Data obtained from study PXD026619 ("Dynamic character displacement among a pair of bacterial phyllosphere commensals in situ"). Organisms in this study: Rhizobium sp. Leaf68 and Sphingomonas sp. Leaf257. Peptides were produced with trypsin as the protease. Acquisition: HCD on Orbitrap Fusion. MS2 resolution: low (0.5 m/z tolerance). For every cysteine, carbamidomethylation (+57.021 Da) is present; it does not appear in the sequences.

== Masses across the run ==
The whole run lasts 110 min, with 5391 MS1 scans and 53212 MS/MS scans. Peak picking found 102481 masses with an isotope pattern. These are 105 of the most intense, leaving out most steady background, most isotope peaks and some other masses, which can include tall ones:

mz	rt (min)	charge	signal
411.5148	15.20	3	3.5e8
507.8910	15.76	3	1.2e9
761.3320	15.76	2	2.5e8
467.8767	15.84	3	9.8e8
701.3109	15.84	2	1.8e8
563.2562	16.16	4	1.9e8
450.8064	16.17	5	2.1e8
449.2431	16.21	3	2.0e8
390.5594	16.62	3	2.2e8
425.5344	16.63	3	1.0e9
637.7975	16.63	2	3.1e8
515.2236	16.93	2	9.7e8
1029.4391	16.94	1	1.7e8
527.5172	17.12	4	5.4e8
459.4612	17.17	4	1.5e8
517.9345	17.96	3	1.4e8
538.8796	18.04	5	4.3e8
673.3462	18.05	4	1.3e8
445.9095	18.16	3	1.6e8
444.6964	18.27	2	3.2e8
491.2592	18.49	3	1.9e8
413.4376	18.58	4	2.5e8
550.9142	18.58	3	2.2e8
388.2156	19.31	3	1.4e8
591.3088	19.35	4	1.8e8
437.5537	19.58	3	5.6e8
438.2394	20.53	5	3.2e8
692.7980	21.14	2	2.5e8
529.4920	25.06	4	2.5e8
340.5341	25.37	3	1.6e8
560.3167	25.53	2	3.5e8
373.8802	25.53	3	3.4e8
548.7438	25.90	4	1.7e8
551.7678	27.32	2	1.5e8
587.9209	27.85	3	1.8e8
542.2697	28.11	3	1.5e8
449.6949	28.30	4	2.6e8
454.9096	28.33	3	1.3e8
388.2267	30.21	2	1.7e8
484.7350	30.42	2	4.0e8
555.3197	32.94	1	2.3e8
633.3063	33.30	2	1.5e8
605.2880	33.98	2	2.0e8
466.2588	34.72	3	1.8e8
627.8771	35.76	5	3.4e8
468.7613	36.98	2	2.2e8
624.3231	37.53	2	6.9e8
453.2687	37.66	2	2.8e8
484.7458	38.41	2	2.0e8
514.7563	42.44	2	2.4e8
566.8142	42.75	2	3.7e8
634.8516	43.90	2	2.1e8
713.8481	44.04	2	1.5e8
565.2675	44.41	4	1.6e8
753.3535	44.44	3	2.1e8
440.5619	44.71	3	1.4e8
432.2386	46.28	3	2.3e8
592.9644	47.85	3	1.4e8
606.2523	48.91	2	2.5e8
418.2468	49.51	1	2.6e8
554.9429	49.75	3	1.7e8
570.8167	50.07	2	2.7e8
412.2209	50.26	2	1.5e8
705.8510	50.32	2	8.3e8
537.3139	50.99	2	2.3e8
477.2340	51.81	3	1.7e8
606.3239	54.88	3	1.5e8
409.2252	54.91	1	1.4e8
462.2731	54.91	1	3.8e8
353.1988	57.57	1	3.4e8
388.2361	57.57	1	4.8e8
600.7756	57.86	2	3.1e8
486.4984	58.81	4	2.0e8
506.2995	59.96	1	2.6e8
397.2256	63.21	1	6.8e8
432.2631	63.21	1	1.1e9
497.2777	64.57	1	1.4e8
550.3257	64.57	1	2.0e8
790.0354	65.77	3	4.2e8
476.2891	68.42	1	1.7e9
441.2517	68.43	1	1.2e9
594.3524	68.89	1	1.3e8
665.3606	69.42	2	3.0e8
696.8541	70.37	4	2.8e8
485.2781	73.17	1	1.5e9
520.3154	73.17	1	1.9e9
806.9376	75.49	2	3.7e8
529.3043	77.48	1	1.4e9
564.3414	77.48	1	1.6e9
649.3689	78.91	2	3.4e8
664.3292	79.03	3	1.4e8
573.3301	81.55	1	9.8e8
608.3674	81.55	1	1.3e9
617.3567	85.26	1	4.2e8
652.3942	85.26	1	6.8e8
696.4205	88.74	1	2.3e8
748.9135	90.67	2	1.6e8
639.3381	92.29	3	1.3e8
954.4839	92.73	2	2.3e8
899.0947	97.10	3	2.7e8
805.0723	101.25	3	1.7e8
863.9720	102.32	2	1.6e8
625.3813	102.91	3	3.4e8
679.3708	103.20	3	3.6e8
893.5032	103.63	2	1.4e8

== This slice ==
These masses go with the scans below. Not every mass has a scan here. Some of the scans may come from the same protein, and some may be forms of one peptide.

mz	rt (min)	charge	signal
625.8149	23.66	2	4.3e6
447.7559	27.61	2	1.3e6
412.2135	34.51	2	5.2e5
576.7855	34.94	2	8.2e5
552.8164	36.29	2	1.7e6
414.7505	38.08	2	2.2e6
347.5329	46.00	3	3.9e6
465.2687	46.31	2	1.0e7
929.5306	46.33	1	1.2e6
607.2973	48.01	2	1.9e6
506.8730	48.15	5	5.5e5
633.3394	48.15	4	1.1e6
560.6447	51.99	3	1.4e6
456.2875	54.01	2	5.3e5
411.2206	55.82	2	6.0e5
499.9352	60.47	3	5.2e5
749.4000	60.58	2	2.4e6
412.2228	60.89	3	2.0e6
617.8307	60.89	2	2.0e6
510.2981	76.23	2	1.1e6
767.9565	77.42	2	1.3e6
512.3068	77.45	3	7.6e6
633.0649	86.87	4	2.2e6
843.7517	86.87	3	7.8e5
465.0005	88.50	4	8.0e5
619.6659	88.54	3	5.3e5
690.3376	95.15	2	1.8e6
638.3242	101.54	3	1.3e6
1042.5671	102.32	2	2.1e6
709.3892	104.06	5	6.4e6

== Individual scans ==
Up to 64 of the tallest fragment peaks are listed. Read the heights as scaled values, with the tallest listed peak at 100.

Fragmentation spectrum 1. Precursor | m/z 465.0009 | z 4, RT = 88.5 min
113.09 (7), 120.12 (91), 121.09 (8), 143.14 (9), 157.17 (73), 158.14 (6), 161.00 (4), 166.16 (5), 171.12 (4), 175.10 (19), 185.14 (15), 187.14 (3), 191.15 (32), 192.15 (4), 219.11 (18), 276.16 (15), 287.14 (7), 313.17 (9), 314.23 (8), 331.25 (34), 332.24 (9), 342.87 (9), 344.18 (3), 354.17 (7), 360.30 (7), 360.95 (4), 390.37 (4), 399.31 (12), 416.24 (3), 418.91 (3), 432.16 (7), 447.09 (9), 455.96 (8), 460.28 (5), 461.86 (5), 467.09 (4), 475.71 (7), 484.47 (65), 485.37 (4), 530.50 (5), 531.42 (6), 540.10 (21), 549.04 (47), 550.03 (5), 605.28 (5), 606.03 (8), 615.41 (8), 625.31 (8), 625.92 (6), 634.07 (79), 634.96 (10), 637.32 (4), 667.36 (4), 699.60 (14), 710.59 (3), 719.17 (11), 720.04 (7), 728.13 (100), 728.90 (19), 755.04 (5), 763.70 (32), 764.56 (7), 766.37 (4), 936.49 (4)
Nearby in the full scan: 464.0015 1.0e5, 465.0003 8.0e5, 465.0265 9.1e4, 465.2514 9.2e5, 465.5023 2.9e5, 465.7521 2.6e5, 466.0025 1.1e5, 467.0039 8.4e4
Annotated peaks: 175.10 -> y1+ +R, 331.25 -> y2+ +R, 342.87 -> y5++ +HTD, 399.31 -> y6++ +L, 484.47 -> y8++ +GL, 549.04 -> y9++ +E, 605.28 -> y10++ +L, 634.07 -> y11++ +G, 699.60 -> y12++ +M, 728.13 -> y13++ +G, 763.70 -> y14++ +A, 185.14 -> b2+ +AI, 460.28 -> b5+ +FAG, 313.17 -> y2-H2O+, 667.36 -> y5-NH3+, 719.17 -> y13-H2O++, 157.17 -> a2+ or y1-H2O+, 625.31 -> y11-H2O++ or y11-NH3++, 120.12 -> F immonium
Hits: {"AIFAGMGLEGLLHTDRR": 0.99}

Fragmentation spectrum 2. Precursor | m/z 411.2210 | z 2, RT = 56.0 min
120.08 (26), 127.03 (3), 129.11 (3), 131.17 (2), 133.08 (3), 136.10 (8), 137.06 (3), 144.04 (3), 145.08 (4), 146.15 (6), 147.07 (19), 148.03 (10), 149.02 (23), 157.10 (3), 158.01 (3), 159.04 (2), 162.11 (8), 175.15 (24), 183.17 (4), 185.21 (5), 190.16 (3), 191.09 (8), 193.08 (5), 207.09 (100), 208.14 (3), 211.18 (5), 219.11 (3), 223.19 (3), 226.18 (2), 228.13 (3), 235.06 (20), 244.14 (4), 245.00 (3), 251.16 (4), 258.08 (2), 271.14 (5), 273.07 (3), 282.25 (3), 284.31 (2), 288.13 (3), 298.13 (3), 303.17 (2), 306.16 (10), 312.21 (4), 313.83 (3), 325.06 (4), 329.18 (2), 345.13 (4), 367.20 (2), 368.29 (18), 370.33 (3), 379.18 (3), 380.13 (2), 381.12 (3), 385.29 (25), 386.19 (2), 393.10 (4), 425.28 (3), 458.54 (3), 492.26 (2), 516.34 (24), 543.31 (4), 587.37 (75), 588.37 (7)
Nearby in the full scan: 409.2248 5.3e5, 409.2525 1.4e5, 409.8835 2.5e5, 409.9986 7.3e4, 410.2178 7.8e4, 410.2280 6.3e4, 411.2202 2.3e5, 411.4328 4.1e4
Annotated peaks: 175.15 -> y1+ +R, 385.29 -> y3+ +PL, 516.34 -> y4+ +M, 587.37 -> y5+ +A, 235.06 -> b2+ +SF, 306.16 -> b3+ +A, 157.10 -> y1-H2O+, 368.29 -> y3-NH3+, 207.09 -> a2+, 120.08 -> F immonium, 386.19 -> y3+ isotope, 588.37 -> y5+ isotope
Hits: {"SFAMPLR": 0.98}

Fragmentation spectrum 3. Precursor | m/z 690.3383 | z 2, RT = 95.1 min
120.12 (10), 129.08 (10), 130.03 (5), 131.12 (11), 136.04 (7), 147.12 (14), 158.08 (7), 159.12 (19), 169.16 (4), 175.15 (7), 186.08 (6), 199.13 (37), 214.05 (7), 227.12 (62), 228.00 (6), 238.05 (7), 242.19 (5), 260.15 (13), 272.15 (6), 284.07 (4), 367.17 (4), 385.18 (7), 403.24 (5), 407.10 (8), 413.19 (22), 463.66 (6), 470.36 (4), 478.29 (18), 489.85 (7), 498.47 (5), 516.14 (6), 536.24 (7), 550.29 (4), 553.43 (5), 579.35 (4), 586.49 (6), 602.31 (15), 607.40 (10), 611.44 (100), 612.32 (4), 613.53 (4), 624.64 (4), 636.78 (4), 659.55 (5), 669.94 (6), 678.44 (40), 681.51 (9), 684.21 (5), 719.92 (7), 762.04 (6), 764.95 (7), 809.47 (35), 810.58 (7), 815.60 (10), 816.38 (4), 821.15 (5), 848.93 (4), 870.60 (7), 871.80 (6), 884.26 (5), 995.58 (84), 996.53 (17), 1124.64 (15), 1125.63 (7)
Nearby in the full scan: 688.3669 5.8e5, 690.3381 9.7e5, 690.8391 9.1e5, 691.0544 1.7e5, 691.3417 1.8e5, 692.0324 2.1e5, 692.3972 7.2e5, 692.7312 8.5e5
Annotated peaks: 147.12 -> y1+ +K, 260.15 -> y2+ +L, 478.29 -> y4+ +AF, 607.40 -> y5+ +E, 678.44 -> y6+ +A, 809.47 -> y7+ +M, 995.58 -> y8+ +W, 498.47 -> y8++, 1124.64 -> y9+ +E, 611.44 -> y10++ +P, 385.18 -> b4+, 129.08 -> y1-H2O+, 242.19 -> y2-H2O+, 602.31 -> y10-H2O++, 367.17 -> b4-H2O+, 553.43 -> b5-H2O+, 131.12 -> a2+, 681.51 -> precursor-H2O++, 120.12 -> F immonium, 810.58 -> y7+ isotope, 996.53 -> y8+ isotope, 1125.63 -> y9+ isotope
Hits: {"GTPEWMAEAFLK": 0.99}

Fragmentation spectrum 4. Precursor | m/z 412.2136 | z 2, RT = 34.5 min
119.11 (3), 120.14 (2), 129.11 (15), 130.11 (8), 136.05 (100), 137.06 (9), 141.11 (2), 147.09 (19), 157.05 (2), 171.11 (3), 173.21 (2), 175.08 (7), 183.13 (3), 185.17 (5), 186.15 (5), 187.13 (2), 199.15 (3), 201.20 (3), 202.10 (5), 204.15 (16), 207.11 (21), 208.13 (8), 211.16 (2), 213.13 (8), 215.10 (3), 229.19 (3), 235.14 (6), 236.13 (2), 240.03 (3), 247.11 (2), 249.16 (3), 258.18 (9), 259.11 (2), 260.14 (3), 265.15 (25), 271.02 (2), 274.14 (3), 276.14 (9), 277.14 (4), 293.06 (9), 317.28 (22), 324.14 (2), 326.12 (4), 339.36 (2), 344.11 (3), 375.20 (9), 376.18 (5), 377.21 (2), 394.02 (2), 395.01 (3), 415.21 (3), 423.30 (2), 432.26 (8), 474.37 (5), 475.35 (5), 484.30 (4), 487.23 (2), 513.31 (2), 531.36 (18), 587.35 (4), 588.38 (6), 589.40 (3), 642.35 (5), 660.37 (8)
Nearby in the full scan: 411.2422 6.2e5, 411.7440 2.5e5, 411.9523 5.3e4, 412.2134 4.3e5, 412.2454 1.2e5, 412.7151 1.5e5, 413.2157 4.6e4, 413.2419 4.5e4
Annotated peaks: 147.09 -> y1+ +K, 204.15 -> y2+ +G, 317.28 -> y3+ +L, 432.26 -> y4+ +D, 531.36 -> y5+ +V, 660.37 -> y6+ +E, 293.06 -> b2+ +YE, 129.11 -> y1-H2O+, 415.21 -> y4-NH3+, 513.31 -> y5-H2O+, 642.35 -> y6-H2O+, 276.14 -> b2-NH3+, 375.20 -> b3-NH3+, 265.15 -> a2+
Hits: {"YEVDLGK": 0.99}

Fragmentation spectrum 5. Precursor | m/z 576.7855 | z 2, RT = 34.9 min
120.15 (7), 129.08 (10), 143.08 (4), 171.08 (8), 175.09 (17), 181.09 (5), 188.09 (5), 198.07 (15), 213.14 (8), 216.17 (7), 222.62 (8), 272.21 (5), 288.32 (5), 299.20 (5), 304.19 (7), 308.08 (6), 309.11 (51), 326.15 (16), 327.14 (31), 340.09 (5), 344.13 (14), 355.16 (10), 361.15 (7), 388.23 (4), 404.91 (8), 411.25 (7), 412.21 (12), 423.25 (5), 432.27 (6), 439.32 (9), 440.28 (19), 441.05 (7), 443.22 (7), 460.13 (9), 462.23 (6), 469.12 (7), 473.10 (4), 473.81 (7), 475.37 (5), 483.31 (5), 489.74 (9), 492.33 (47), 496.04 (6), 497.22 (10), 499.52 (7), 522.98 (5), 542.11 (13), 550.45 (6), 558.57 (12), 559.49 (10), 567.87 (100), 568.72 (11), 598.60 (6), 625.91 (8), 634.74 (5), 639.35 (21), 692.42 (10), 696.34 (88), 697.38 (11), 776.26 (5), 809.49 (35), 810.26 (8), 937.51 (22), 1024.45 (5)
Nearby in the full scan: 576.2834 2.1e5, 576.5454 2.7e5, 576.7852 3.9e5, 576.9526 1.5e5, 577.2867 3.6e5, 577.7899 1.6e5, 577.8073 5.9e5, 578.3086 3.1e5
Annotated peaks: 175.09 -> y1+ +R, 304.19 -> y2+ +E, 492.33 -> y4+ +ST, 639.35 -> y5+ +F, 696.34 -> y6+ +G, 809.49 -> y7+ +L, 937.51 -> y8+ +Q, 1024.45 -> y9+ +S, 216.17 -> b2+ +QS, 344.13 -> b3+ +Q, 388.23 -> y3-NH3+, 198.07 -> b2-H2O+, 326.15 -> b3-H2O+, 327.14 -> b3-NH3+, 439.32 -> b4-H2O+, 440.28 -> b4-NH3+, 497.22 -> b5-NH3+, 188.09 -> a2+, 567.87 -> precursor-H2O++, 120.15 -> F immonium, 697.38 -> y6+ isotope
Hits: {"QSQLGFSTER": 0.99}

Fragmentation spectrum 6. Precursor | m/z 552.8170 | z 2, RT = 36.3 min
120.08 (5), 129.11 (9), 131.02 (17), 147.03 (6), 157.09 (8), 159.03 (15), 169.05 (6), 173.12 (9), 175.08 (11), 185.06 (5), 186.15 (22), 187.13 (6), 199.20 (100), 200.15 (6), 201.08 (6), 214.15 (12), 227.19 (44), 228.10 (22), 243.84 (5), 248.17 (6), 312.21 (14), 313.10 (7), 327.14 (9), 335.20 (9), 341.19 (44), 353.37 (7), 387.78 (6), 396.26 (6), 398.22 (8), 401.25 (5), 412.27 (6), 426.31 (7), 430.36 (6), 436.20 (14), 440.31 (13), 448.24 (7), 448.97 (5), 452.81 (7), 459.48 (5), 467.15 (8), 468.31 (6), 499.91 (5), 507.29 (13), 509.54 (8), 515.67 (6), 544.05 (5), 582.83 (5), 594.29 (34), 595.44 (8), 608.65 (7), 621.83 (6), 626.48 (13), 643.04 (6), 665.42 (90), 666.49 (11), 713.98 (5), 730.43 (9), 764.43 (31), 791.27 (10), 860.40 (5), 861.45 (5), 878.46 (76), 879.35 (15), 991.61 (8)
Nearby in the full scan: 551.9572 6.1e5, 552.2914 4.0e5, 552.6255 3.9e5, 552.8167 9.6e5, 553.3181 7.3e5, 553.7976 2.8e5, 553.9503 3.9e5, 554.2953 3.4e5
Annotated peaks: 147.03 -> y1+ +K, 248.17 -> y2+ +T, 335.20 -> y3+ +S, 436.20 -> y4+ +T, 507.29 -> y5+ +A, 594.29 -> y6+ +S, 665.42 -> y7+ +A, 764.43 -> y8+ +V, 878.46 -> y9+ +N, 991.61 -> y10+ +L, 227.19 -> b2+ +IL, 341.19 -> b3+ +N, 440.31 -> b4+ +V, 129.11 -> y1-H2O+, 860.40 -> y9-H2O+, 199.20 -> a2+, 412.27 -> a4+, 595.44 -> y6+ isotope, 666.49 -> y7+ isotope, 879.35 -> y9+ isotope
Hits: {"ILNVASATSTK": 0.99}

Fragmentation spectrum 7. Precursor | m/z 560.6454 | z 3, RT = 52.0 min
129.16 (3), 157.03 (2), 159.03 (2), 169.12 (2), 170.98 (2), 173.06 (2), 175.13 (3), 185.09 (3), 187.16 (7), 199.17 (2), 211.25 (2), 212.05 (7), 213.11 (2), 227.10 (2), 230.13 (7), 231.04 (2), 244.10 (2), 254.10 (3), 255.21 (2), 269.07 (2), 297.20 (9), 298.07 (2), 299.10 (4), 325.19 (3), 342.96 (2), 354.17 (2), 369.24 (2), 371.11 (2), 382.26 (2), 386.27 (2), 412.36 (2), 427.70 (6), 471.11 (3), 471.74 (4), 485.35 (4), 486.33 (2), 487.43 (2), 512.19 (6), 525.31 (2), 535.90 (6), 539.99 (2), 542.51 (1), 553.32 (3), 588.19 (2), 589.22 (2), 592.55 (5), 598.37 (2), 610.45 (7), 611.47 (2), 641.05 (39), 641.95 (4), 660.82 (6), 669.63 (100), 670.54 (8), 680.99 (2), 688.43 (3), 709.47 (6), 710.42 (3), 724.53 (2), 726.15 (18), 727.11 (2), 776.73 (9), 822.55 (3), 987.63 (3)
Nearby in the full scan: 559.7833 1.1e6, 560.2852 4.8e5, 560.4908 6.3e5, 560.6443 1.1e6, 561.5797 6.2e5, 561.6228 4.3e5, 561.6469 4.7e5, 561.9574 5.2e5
Annotated peaks: 175.13 -> y1+ +R, 641.05 -> y12++, 669.63 -> y13++ +G, 726.15 -> y14++ +L, 776.73 -> y15++ +T, 129.16 -> b2+ +GA, 230.13 -> b3+ +T, 610.45 -> b7+, 212.05 -> b3-H2O+, 325.19 -> b4-H2O+, 382.26 -> b5-H2O+, 611.47 -> b7+ isotope
Hits: {"GATLGPLETVGAAPNRR": 0.99}

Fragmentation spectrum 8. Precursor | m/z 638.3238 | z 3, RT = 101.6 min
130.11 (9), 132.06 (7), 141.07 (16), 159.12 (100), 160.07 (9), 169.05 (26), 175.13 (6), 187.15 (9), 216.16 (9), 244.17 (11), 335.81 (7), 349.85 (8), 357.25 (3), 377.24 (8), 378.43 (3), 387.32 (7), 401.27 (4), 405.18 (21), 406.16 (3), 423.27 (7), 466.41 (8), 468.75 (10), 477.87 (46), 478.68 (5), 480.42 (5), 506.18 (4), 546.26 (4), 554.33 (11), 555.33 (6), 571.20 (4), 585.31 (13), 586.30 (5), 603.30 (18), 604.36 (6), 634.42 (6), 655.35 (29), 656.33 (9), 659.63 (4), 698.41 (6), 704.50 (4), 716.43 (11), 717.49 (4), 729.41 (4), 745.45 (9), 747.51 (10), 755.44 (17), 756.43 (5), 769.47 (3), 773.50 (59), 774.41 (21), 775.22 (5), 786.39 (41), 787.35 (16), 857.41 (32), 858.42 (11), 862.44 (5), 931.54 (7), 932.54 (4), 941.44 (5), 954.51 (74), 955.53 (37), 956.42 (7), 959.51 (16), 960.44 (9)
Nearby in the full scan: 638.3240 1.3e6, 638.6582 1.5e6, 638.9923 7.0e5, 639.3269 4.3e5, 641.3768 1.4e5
Annotated peaks: 175.13 -> y1+ +R, 423.27 -> y3+ +TF, 554.33 -> y4+ +M, 655.35 -> y5+ +T, 786.39 -> y6+ +M, 857.41 -> y7+ +A, 954.51 -> y8+ +P, 477.87 -> y8++, 405.18 -> b4+, 603.30 -> b6+ +PT, 716.43 -> b7+ +I, 773.50 -> b8+ +G, 959.51 -> b9+ +W, 480.42 -> b9++, 468.75 -> y8-H2O++, 585.31 -> b6-H2O+, 698.41 -> b7-H2O+, 377.24 -> a4+, 159.12 -> W immonium, 406.16 -> b4+ isotope, 586.30 -> b6-H2O+ isotope, 604.36 -> b6+ isotope, 656.33 -> y5+ isotope, 717.49 -> b7+ isotope, 774.41 -> b8+ isotope, 787.35 -> y6+ isotope, 858.42 -> y7+ isotope, 955.53 -> y8+ isotope, 960.44 -> b9+ isotope
Hits: {"HGPIPTIGWPAMTMTFR": 0.99}

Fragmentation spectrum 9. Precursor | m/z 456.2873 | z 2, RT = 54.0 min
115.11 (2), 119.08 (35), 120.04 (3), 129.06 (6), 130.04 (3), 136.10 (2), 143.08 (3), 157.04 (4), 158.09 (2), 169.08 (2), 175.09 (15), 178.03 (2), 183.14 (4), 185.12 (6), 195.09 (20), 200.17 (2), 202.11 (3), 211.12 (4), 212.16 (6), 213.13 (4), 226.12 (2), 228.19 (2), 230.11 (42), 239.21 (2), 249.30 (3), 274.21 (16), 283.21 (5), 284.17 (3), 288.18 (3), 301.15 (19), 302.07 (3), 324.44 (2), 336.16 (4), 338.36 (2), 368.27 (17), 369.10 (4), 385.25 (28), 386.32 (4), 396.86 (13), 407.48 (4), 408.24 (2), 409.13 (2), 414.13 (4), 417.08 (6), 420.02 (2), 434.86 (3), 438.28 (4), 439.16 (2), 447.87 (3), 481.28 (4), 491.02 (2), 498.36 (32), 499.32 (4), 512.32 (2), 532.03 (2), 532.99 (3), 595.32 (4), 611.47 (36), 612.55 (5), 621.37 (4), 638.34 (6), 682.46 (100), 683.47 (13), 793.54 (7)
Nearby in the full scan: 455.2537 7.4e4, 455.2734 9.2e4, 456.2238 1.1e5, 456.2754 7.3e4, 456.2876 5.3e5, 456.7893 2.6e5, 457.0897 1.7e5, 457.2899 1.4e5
Annotated peaks: 175.09 -> y1+ +R, 288.18 -> y2+ +I, 385.25 -> y3+ +P, 498.36 -> y4+ +L, 611.47 -> y5+ +I, 682.46 -> y6+ +A, 230.11 -> b2+ +TQ, 301.15 -> b3+ +A, 368.27 -> y3-NH3+, 481.28 -> y4-NH3+, 793.54 -> y7-NH3+, 212.16 -> b2-H2O+, 283.21 -> b3-H2O+, 202.11 -> a2+, 369.10 -> y3-NH3+ isotope, 612.55 -> y5+ isotope, 683.47 -> y6+ isotope
Hits: {"TQAILPIR": 0.99}

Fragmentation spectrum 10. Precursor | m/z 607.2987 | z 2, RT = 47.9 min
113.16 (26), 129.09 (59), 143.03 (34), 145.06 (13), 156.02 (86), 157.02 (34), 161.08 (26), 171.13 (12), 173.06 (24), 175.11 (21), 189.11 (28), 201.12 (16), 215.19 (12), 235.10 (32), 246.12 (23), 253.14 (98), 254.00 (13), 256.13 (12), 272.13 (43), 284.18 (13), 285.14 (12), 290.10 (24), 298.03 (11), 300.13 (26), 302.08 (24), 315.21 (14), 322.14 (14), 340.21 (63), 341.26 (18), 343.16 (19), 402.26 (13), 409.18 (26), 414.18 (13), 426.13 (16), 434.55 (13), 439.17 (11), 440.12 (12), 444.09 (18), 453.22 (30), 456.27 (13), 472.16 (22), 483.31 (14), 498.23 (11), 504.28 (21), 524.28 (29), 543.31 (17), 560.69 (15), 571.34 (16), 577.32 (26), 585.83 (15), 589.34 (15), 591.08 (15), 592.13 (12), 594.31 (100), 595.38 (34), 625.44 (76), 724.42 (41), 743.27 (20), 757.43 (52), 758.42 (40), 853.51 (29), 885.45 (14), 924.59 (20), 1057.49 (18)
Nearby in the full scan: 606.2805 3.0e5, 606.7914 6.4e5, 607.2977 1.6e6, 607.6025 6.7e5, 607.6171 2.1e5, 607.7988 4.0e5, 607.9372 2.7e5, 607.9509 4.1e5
Annotated peaks: 156.02 -> y1+ +H, 253.14 -> y2+ +P, 340.21 -> y3+ +S, 453.22 -> y4+ +I, 524.28 -> y5+ +A, 625.44 -> y6+ +T, 724.42 -> y7+ +V, 853.51 -> y8+ +E, 924.59 -> y9+ +A, 189.11 -> b2+ +GM, 290.10 -> b3+ +T, 589.34 -> b6+ +AEV, 235.10 -> y2-H2O+, 322.14 -> y3-H2O+, 171.13 -> b2-H2O+, 272.13 -> b3-H2O+, 343.16 -> b4-H2O+, 472.16 -> b5-H2O+, 571.34 -> b6-H2O+, 743.27 -> b8-H2O+, 161.08 -> a2+
Hits: {"GMTAEVTAISPH": 0.99}

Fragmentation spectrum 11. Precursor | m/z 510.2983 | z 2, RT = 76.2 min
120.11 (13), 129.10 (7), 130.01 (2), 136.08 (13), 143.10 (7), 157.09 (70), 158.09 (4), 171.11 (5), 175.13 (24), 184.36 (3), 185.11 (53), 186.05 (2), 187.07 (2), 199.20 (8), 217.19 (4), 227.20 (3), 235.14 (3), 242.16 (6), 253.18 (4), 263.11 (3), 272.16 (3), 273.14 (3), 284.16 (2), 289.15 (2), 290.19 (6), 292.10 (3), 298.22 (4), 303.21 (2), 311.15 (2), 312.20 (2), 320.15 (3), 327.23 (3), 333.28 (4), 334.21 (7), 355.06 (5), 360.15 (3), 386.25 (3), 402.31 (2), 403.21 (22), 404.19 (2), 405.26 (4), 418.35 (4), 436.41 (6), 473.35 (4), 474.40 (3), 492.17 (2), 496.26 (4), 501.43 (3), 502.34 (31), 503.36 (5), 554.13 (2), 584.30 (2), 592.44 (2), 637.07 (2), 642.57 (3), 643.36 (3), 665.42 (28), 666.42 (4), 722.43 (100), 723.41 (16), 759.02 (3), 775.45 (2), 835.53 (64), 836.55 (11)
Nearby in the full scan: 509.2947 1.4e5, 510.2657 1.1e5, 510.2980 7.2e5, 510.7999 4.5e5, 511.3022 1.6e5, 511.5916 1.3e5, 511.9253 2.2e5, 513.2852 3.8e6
Annotated peaks: 175.13 -> y1+ +R, 290.19 -> y2+ +D, 403.21 -> y3+ +L, 502.34 -> y4+ +V, 665.42 -> y5+ +Y, 722.43 -> y6+ +G, 835.53 -> y7+ +L, 185.11 -> b2+ +AL, 298.22 -> b3+ +L, 272.16 -> y2-H2O+, 386.25 -> y3-NH3+, 157.09 -> a2+, 327.23 -> a4+, 136.08 -> Y immonium, 404.19 -> y3+ isotope, 503.36 -> y4+ isotope, 666.42 -> y5+ isotope, 723.41 -> y6+ isotope, 836.55 -> y7+ isotope
Hits: {"ALLGYVLDR": 0.99}

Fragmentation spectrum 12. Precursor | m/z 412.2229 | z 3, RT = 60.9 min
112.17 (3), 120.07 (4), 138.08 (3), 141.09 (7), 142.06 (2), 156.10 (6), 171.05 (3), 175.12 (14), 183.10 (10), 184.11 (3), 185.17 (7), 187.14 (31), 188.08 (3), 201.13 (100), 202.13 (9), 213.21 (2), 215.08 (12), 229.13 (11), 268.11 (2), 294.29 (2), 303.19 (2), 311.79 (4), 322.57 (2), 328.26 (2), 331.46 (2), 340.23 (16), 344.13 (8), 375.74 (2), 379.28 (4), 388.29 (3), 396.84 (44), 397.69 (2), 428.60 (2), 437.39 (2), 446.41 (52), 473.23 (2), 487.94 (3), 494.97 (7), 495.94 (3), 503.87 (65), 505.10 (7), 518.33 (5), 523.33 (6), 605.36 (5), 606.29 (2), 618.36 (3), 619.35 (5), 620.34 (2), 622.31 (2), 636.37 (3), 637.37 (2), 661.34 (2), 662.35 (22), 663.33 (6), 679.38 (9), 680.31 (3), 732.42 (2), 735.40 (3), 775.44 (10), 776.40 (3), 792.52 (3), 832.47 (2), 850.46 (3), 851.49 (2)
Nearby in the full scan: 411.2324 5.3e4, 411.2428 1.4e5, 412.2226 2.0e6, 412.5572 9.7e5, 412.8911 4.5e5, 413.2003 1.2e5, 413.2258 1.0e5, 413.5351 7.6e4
Annotated peaks: 175.12 -> y1+ +R, 622.31 -> y5+, 311.79 -> y5++, 679.38 -> y6+ +G, 340.23 -> y6++, 792.52 -> y7+ +L, 396.84 -> y7++, 446.41 -> y8++ +V, 503.87 -> y9++ +D, 229.13 -> b2+ +DL, 344.13 -> b3+ +D, 379.28 -> b8++, 518.33 -> y4-NH3+, 662.35 -> y6-NH3+, 775.44 -> y7-NH3+, 201.13 -> a2+, 120.07 -> F immonium, 663.33 -> y6-NH3+ isotope, 680.31 -> y6+ isotope, 776.40 -> y7-NH3+ isotope
Hits: {"DLDVLGSGFRR": 0.99}

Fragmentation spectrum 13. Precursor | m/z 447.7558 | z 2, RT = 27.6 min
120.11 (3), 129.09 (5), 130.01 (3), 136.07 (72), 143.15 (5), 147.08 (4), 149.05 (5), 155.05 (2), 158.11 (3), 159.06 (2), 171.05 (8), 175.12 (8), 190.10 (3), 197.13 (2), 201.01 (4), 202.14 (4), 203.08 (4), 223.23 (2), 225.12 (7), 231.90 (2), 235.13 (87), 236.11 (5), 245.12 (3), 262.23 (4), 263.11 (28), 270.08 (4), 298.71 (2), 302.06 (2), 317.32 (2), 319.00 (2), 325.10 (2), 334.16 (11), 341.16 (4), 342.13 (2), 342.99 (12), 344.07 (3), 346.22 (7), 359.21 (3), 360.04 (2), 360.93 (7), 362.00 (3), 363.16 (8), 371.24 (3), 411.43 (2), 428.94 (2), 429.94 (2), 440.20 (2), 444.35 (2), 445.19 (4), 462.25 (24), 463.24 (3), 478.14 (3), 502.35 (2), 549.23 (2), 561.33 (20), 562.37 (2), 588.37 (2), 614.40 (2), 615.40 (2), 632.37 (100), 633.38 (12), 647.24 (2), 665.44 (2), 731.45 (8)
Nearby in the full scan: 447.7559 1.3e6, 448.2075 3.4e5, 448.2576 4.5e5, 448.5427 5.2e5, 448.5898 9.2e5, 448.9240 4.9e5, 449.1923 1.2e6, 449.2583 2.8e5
Annotated peaks: 175.12 -> y1+ +R, 262.23 -> y2+ +S, 363.16 -> y3+ +T, 462.25 -> y4+ +V, 561.33 -> y5+ +V, 632.37 -> y6+ +A, 731.45 -> y7+ +V, 263.11 -> b2+ +YV, 334.16 -> b3+ +A, 633.38 -> b6+ +VVT, 158.11 -> y1-NH3+, 346.22 -> y3-NH3+, 445.19 -> y4-NH3+, 614.40 -> y6-H2O+, 235.13 -> a2+, 463.24 -> y4+ isotope, 562.37 -> y5+ isotope
Hits: {"YVAVVTSR": 0.99}

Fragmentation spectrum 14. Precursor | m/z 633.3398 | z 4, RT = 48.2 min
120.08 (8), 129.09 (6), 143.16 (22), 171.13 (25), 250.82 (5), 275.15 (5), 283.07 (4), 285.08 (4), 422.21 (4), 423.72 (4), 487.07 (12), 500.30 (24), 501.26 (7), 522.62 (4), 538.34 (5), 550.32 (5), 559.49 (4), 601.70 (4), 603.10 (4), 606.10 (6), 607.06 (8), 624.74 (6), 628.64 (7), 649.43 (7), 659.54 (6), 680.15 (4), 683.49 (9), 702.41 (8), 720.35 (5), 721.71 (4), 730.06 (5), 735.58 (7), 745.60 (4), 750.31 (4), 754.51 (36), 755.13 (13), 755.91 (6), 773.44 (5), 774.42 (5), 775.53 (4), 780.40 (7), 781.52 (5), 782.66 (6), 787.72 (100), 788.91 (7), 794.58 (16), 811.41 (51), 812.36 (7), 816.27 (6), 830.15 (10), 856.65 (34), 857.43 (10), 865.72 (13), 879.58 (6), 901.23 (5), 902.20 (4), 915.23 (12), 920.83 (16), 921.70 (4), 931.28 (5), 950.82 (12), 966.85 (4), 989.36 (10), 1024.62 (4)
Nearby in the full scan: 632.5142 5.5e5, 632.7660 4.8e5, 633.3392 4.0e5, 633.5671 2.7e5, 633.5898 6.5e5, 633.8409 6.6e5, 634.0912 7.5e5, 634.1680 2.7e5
Annotated peaks: 275.15 -> y3+ +GAK, 500.30 -> y5+ +PQ, 702.41 -> y7+ +AM, 773.44 -> y8+ +A, 856.65 -> y16++, 920.83 -> y17++ +K, 989.36 -> y18++ +H, 1024.62 -> y19++ +A, 683.49 -> y19+++, 754.51 -> y22+++ +GGV, 787.72 -> y23+++ +V, 811.41 -> y24+++ +A, 171.13 -> b2+ +VA, 879.58 -> b17++, 915.23 -> b18++ +A, 950.82 -> b19++ +A, 143.16 -> a2+, 501.26 -> y5+ isotope
Hits: {"VAVGGVAHKPWRVEAAEAAMPQGAK": 0.99}

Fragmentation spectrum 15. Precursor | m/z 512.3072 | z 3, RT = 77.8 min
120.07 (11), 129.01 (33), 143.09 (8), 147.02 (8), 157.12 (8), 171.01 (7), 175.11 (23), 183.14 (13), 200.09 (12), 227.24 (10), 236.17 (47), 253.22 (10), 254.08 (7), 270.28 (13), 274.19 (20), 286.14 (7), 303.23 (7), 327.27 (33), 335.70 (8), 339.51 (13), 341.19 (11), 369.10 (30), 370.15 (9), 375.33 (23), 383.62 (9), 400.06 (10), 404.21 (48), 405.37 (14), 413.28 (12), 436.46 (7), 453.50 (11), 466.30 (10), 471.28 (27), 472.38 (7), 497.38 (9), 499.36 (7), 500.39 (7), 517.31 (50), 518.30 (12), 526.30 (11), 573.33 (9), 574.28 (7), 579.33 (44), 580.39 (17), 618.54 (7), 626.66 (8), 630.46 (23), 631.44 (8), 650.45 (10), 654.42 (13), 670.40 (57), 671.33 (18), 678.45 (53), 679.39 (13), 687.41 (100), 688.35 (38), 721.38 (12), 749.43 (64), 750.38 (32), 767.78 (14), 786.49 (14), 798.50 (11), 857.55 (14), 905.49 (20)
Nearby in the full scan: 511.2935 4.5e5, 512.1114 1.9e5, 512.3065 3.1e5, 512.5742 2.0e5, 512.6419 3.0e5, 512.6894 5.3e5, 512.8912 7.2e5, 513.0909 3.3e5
Annotated peaks: 175.11 -> y1+ +R, 303.23 -> y2+ +Q, 404.21 -> y3+ +T, 517.31 -> y4+ +L, 630.46 -> y5+ +L, 687.41 -> y6+ +G, 786.49 -> y7+ +V, 857.55 -> y8+ +A, 369.10 -> b3+ +RPD, 466.30 -> b4+ +P, 579.33 -> b5+ +I, 678.45 -> b6+ +V, 749.43 -> b7+ +A, 375.33 -> b7++, 905.49 -> b9+ +VG, 453.50 -> b9++, 157.12 -> y1-H2O+, 286.14 -> y2-NH3+, 499.36 -> y4-H2O+, 670.40 -> y6-NH3+, 236.17 -> b2-H2O+, 129.01 -> a1+, 341.19 -> a3+, 650.45 -> a6+, 370.15 -> b3+ isotope, 405.37 -> y3+ isotope, 518.30 -> y4+ isotope, 580.39 -> b5+ isotope, 631.44 -> y5+ isotope, 671.33 -> y6-NH3+ isotope, 679.39 -> b6+ isotope, 688.35 -> y6+ isotope, 750.38 -> b7+ isotope
Hits: {"RPDPIVAVGLLTQR": 0.99}

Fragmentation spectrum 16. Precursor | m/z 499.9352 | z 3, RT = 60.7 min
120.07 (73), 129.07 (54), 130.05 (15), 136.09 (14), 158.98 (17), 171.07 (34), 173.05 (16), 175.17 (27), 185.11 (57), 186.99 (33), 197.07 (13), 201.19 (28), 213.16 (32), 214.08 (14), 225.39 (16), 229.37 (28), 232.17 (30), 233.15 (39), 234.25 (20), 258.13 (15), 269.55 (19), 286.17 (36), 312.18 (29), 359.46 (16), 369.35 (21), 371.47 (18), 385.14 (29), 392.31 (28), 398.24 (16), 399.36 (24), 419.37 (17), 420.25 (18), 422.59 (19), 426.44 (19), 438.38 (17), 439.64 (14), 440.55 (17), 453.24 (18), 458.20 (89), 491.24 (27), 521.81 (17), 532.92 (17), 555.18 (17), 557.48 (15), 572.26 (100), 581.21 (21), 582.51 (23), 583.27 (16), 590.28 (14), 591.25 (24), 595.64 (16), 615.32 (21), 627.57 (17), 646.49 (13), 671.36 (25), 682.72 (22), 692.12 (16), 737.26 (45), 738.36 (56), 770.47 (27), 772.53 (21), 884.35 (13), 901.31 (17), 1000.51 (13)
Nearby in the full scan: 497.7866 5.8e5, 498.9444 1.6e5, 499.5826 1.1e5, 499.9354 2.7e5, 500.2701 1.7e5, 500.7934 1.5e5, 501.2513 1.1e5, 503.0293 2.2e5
Annotated peaks: 175.17 -> y1+ +R, 232.17 -> y2+ +G, 458.20 -> y4+ +PE, 572.26 -> y5+ +N, 671.36 -> y6+ +V, 772.53 -> y7+ +T, 1000.51 -> y9+ +VE, 213.16 -> b2+ +VL, 399.36 -> b4+ +DA, 185.11 -> a2+
Hits: {"VLDAVVETVNPEGR": 0.99}

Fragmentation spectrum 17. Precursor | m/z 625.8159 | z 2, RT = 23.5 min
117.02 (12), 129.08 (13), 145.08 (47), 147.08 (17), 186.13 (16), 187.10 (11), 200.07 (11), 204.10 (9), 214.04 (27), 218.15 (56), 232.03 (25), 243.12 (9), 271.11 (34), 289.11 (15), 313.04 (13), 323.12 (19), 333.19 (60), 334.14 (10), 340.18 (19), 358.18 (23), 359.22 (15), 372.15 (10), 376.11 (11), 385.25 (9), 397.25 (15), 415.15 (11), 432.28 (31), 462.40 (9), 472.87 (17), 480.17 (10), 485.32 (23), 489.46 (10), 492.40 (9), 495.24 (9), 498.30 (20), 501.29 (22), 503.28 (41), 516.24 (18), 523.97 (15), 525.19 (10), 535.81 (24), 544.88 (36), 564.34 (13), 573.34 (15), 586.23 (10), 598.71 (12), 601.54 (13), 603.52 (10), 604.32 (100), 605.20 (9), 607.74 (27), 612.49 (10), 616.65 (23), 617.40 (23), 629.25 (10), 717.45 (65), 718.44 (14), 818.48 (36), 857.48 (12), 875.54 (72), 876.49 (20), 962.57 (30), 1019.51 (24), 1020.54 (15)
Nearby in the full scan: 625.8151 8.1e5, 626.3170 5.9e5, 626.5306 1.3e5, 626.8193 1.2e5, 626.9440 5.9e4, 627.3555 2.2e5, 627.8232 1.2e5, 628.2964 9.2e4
Annotated peaks: 147.08 -> y1+ +K, 218.15 -> y2+ +A, 333.19 -> y3+ +D, 432.28 -> y4+ +V, 503.28 -> y5+ +A, 604.32 -> y6+ +T, 717.45 -> y7+ +I, 818.48 -> y8+ +T, 875.54 -> y9+ +G, 962.57 -> y10+ +S, 1019.51 -> y11+ +G, 145.08 -> b2+ +SG, 232.03 -> b3+ +S, 289.11 -> b4+ +G, 376.11 -> b5+ +S, 129.08 -> y1-H2O+, 485.32 -> y5-H2O+, 857.48 -> y9-H2O+, 214.04 -> b3-H2O+, 271.11 -> b4-H2O+, 358.18 -> b5-H2O+, 415.15 -> b6-H2O+, 516.24 -> b7-H2O+, 629.25 -> b8-H2O+, 117.02 -> a2+, 204.10 -> a3+, 605.20 -> y6+ isotope, 718.44 -> y7+ isotope, 876.49 -> y9+ isotope, 1020.54 -> y11+ isotope
Hits: {"SGSGSGTITAVDAK": 0.99}

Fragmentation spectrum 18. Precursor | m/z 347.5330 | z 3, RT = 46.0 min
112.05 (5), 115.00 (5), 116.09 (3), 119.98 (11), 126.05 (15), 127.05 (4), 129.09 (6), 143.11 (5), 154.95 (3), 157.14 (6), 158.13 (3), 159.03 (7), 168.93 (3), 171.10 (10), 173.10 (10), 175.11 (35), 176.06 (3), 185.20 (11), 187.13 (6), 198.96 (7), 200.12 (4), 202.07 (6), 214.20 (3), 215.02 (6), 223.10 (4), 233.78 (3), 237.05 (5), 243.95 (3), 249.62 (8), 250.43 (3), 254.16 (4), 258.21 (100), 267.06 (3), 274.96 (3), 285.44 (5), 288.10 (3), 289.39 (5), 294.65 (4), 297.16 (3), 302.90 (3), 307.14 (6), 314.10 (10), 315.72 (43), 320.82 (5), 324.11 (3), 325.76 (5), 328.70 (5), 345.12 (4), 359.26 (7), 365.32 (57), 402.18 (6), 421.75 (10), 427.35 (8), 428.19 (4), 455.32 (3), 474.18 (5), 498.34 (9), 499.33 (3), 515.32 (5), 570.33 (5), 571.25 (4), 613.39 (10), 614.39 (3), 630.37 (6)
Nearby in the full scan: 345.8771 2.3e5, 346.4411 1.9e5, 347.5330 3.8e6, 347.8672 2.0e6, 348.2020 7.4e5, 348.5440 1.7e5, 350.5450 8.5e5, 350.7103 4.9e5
Annotated peaks: none made
Hits: unidentified

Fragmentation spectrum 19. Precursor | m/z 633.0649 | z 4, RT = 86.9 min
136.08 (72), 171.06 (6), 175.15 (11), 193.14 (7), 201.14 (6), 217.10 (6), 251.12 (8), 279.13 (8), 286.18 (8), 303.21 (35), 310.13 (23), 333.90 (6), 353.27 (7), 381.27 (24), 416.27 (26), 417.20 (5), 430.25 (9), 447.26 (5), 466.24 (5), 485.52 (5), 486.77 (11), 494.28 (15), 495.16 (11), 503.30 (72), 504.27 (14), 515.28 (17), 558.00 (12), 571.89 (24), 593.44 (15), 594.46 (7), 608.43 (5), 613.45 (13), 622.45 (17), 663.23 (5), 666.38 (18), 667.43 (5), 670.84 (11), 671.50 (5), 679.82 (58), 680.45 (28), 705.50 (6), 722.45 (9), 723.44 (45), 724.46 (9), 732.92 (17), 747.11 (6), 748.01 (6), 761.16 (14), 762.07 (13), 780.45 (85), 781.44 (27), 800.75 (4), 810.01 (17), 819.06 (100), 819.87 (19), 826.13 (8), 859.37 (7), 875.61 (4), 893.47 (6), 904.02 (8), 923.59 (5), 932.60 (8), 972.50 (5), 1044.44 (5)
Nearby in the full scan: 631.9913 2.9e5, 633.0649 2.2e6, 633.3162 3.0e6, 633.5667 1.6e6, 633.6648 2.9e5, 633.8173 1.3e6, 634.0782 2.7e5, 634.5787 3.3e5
Annotated peaks: 175.15 -> y1+ +R, 303.21 -> y3+ +GA, 416.27 -> y4+ +L, 503.30 -> y5+ +S, 666.38 -> y6+ +Y, 333.90 -> y6++, 723.44 -> y7+ +G, 780.45 -> y8+ +G, 893.47 -> y9+ +L, 447.26 -> y9++, 310.13 -> b3+ +DGH, 381.27 -> b4+ +A, 494.28 -> b5+ +L, 593.44 -> b6+ +V, 722.45 -> b7+ +E, 859.37 -> b8+ +H, 430.25 -> b8++, 972.50 -> b9+ +L, 486.77 -> b9++, 515.28 -> b10++ +G, 571.89 -> b11++ +L, 622.45 -> b12++ +T, 679.82 -> b13++ +D, 819.06 -> b15++ +YD, 904.02 -> b17++ +LG, 932.60 -> b18++ +G, 286.18 -> y3-NH3+, 613.45 -> b12-H2O++, 670.84 -> b13-H2O++, 810.01 -> b15-H2O++, 923.59 -> b18-H2O++, 466.24 -> a5+, 136.08 -> Y immonium, 417.20 -> y4+ isotope, 504.27 -> y5+ isotope, 594.46 -> b6+ isotope, 667.43 -> y6+ isotope, 724.46 -> y7+ isotope, 781.44 -> y8+ isotope
Hits: {"DGHALVEHLGLTDYDLGGYSLGAR": 0.99}

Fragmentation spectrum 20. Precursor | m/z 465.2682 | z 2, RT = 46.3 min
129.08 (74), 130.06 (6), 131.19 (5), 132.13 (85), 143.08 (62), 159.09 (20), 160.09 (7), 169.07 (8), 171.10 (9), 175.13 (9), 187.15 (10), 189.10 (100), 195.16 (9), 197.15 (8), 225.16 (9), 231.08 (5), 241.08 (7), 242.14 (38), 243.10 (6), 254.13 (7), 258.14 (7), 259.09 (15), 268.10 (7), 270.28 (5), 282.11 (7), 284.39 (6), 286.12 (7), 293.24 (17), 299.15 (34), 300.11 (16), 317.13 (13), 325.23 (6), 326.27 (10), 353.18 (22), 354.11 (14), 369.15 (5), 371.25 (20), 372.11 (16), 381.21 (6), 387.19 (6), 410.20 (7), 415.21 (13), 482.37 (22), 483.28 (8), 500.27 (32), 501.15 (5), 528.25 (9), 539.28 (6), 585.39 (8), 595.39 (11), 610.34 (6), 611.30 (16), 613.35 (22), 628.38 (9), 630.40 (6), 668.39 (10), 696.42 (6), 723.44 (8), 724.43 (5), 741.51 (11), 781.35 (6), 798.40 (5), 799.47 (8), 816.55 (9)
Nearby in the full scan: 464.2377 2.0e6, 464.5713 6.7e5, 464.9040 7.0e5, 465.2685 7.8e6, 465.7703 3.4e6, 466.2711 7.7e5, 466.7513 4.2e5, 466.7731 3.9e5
Annotated peaks: 132.13 -> y1+ +L, 189.10 -> y2+ +G, 317.13 -> y3+ +Q, 816.55 -> y7+, 242.14 -> b2+ +LK, 371.25 -> b3+ +E, 500.27 -> b4+ +E, 613.35 -> b5+ +L, 741.51 -> b6+ +Q, 171.10 -> y2-H2O+, 299.15 -> y3-H2O+, 799.47 -> y7-NH3+, 225.16 -> b2-NH3+, 353.18 -> b3-H2O+, 595.39 -> b5-H2O+, 723.44 -> b6-H2O+, 781.35 -> b7-NH3+, 585.39 -> a5+, 501.15 -> b4+ isotope
Hits: {"LKEELQGL": 0.99}

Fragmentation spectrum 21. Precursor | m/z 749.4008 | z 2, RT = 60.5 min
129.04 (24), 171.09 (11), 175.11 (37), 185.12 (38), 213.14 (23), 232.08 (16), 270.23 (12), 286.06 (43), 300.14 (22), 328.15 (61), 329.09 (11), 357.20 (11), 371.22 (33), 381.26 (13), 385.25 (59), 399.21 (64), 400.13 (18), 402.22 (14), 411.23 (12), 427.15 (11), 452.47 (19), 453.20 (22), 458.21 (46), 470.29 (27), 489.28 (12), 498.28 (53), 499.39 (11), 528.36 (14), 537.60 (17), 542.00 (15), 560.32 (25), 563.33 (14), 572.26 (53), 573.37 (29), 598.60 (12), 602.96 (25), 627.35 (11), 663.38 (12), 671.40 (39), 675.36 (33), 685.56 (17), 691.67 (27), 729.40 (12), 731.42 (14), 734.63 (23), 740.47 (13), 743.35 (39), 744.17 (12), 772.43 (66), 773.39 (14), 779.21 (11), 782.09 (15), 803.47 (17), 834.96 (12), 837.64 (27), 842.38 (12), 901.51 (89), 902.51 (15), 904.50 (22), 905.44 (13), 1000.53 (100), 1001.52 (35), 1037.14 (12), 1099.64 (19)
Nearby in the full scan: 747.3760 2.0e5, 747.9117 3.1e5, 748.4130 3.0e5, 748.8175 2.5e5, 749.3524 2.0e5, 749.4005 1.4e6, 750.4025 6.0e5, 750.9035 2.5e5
Same neutral mass as scan 16, in a different charge state and at about the same time. Shared peaks include scan 16's b4+, y1+, y2+, y4+, y5+, y6+, y7+ and y9+.
Annotated peaks: 175.11 -> y1+ +R, 232.08 -> y2+ +G, 458.21 -> y4+ +PE, 572.26 -> y5+ +N, 671.40 -> y6+ +V, 772.43 -> y7+ +T, 901.51 -> y8+ +E, 1000.53 -> y9+ +V, 1099.64 -> y10+ +V, 213.14 -> b2+ +VL, 328.15 -> b3+ +D, 399.21 -> b4+ +A, 498.28 -> b5+ +V, 381.26 -> b4-H2O+, 185.12 -> a2+, 300.14 -> a3+, 371.22 -> a4+, 470.29 -> a5+, 740.47 -> precursor-H2O++, 400.13 -> b4+ isotope, 499.39 -> b5+ isotope, 773.39 -> y7+ isotope, 902.51 -> y8+ isotope, 1001.52 -> y9+ isotope
Hits: {"VLDAVVETVNPEGR": 0.99}

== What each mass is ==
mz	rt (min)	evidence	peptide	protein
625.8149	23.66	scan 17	SGSGSGTITAVDAK	Copper-binding protein (A0A7Y7USH3)
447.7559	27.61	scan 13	YVAVVTSR	DUF4230 domain-containing protein (A0A147J2T0)
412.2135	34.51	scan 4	YEVDLGK	DUF4230 domain-containing protein (A0A147J2T0)
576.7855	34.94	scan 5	QSQLGFSTER	DUF4230 domain-containing protein (A0A147J2T0)
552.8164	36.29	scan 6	ILNVASATSTK	parE
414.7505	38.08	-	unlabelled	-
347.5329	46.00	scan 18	unlabelled	-
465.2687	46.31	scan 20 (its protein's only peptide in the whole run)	LKEELQGL	DUF465 domain-containing protein (A0A7Y7UPZ5) (rests on one peptide)
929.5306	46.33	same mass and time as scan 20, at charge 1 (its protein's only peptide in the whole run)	LKEELQGL	DUF465 domain-containing protein (A0A7Y7UPZ5) (rests on one peptide)
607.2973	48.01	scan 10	GMTAEVTAISPH	Copper-binding protein (A0A7Y7USH3)
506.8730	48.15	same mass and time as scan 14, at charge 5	VAVGGVAHKPWRVEAAEAAMPQGAK	Xanthine dehydrogenase family protein subunit M (A0ABU5LVH1)
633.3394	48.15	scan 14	VAVGGVAHKPWRVEAAEAAMPQGAK	Xanthine dehydrogenase family protein subunit M (A0ABU5LVH1)
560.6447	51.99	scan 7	GATLGPLETVGAAPNRR	parE
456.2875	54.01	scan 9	TQAILPIR	parE
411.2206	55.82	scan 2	SFAMPLR	DUF4230 domain-containing protein (A0A147J2T0)
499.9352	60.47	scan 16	VLDAVVETVNPEGR	Xanthine dehydrogenase family protein subunit M (A0ABU5LVH1)
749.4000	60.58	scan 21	VLDAVVETVNPEGR	Xanthine dehydrogenase family protein subunit M (A0ABU5LVH1)
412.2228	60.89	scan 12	DLDVLGSGFRR	Anti-sigma factor NepR domain-containing protein (A0ABU5LTU6)
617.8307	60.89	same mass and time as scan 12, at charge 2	DLDVLGSGFRR	Anti-sigma factor NepR domain-containing protein (A0ABU5LTU6)
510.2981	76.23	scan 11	ALLGYVLDR	parE
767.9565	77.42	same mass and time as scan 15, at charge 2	RPDPIVAVGLLTQR	Anti-sigma factor NepR domain-containing protein (A0ABU5LTU6)
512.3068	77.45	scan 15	RPDPIVAVGLLTQR	Anti-sigma factor NepR domain-containing protein (A0ABU5LTU6)
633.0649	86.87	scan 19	DGHALVEHLGLTDYDLGGYSLGAR	Hydrolase (A0A147HY78)
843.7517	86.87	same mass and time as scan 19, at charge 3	DGHALVEHLGLTDYDLGGYSLGAR	Hydrolase (A0A147HY78)
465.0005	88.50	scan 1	AIFAGMGLEGLLHTDRR	Hydrolase (A0A147HY78)
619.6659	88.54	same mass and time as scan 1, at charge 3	AIFAGMGLEGLLHTDRR	Hydrolase (A0A147HY78)
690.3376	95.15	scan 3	GTPEWMAEAFLK	Hydrolase (A0A147HY78)
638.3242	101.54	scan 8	HGPIPTIGWPAMTMTFR	Copper-binding protein (A0A7Y7USH3)
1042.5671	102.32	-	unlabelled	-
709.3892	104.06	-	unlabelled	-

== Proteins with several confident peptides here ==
- Scans 1, 3 and 19: 3 peptides of Hydrolase (NS319_09510, A0A147HY78, Sphingomonas sanguinis). These scans cover residues 88-111, 126-142 and 159-170 of its 253 residues.
- Scans 2, 4, 5 and 13: 4 peptides of DUF4230 domain-containing protein (SB4_02315, A0A147J2T0, Sphingomonas sanguinis). These scans cover residues 85-102, 112-118 and 207-213 of its 249 residues.
- Scans 6, 7, 9 and 11: 4 peptides of DNA topoisomerase 4 subunit B (parE, A0A7Y7US51, Sphingomonas sanguinis). These scans cover residues 159-175, 388-396, 459-466 and 469-479 of its 659 residues.
- Scans 8, 10 and 17: 3 peptides of Copper-binding protein (HKX05_16235, A0A7Y7USH3, Sphingomonas sanguinis). These scans cover residues 36-49, 57-73 and 97-108 of its 108 residues.
- Scans 12 and 15: 2 peptides of Anti-sigma factor NepR domain-containing protein (N4G62_15100, A0ABU5LTU6, Sphingomonas sanguinis). These scans cover residues 12-36 of its 66 residues.
- Scans 14, 16 and 21: 2 peptides of Xanthine dehydrogenase family protein subunit M (N4G62_18060, A0ABU5LVH1, Sphingomonas sanguinis). These scans cover residues 170-183 and 255-279 of its 316 residues.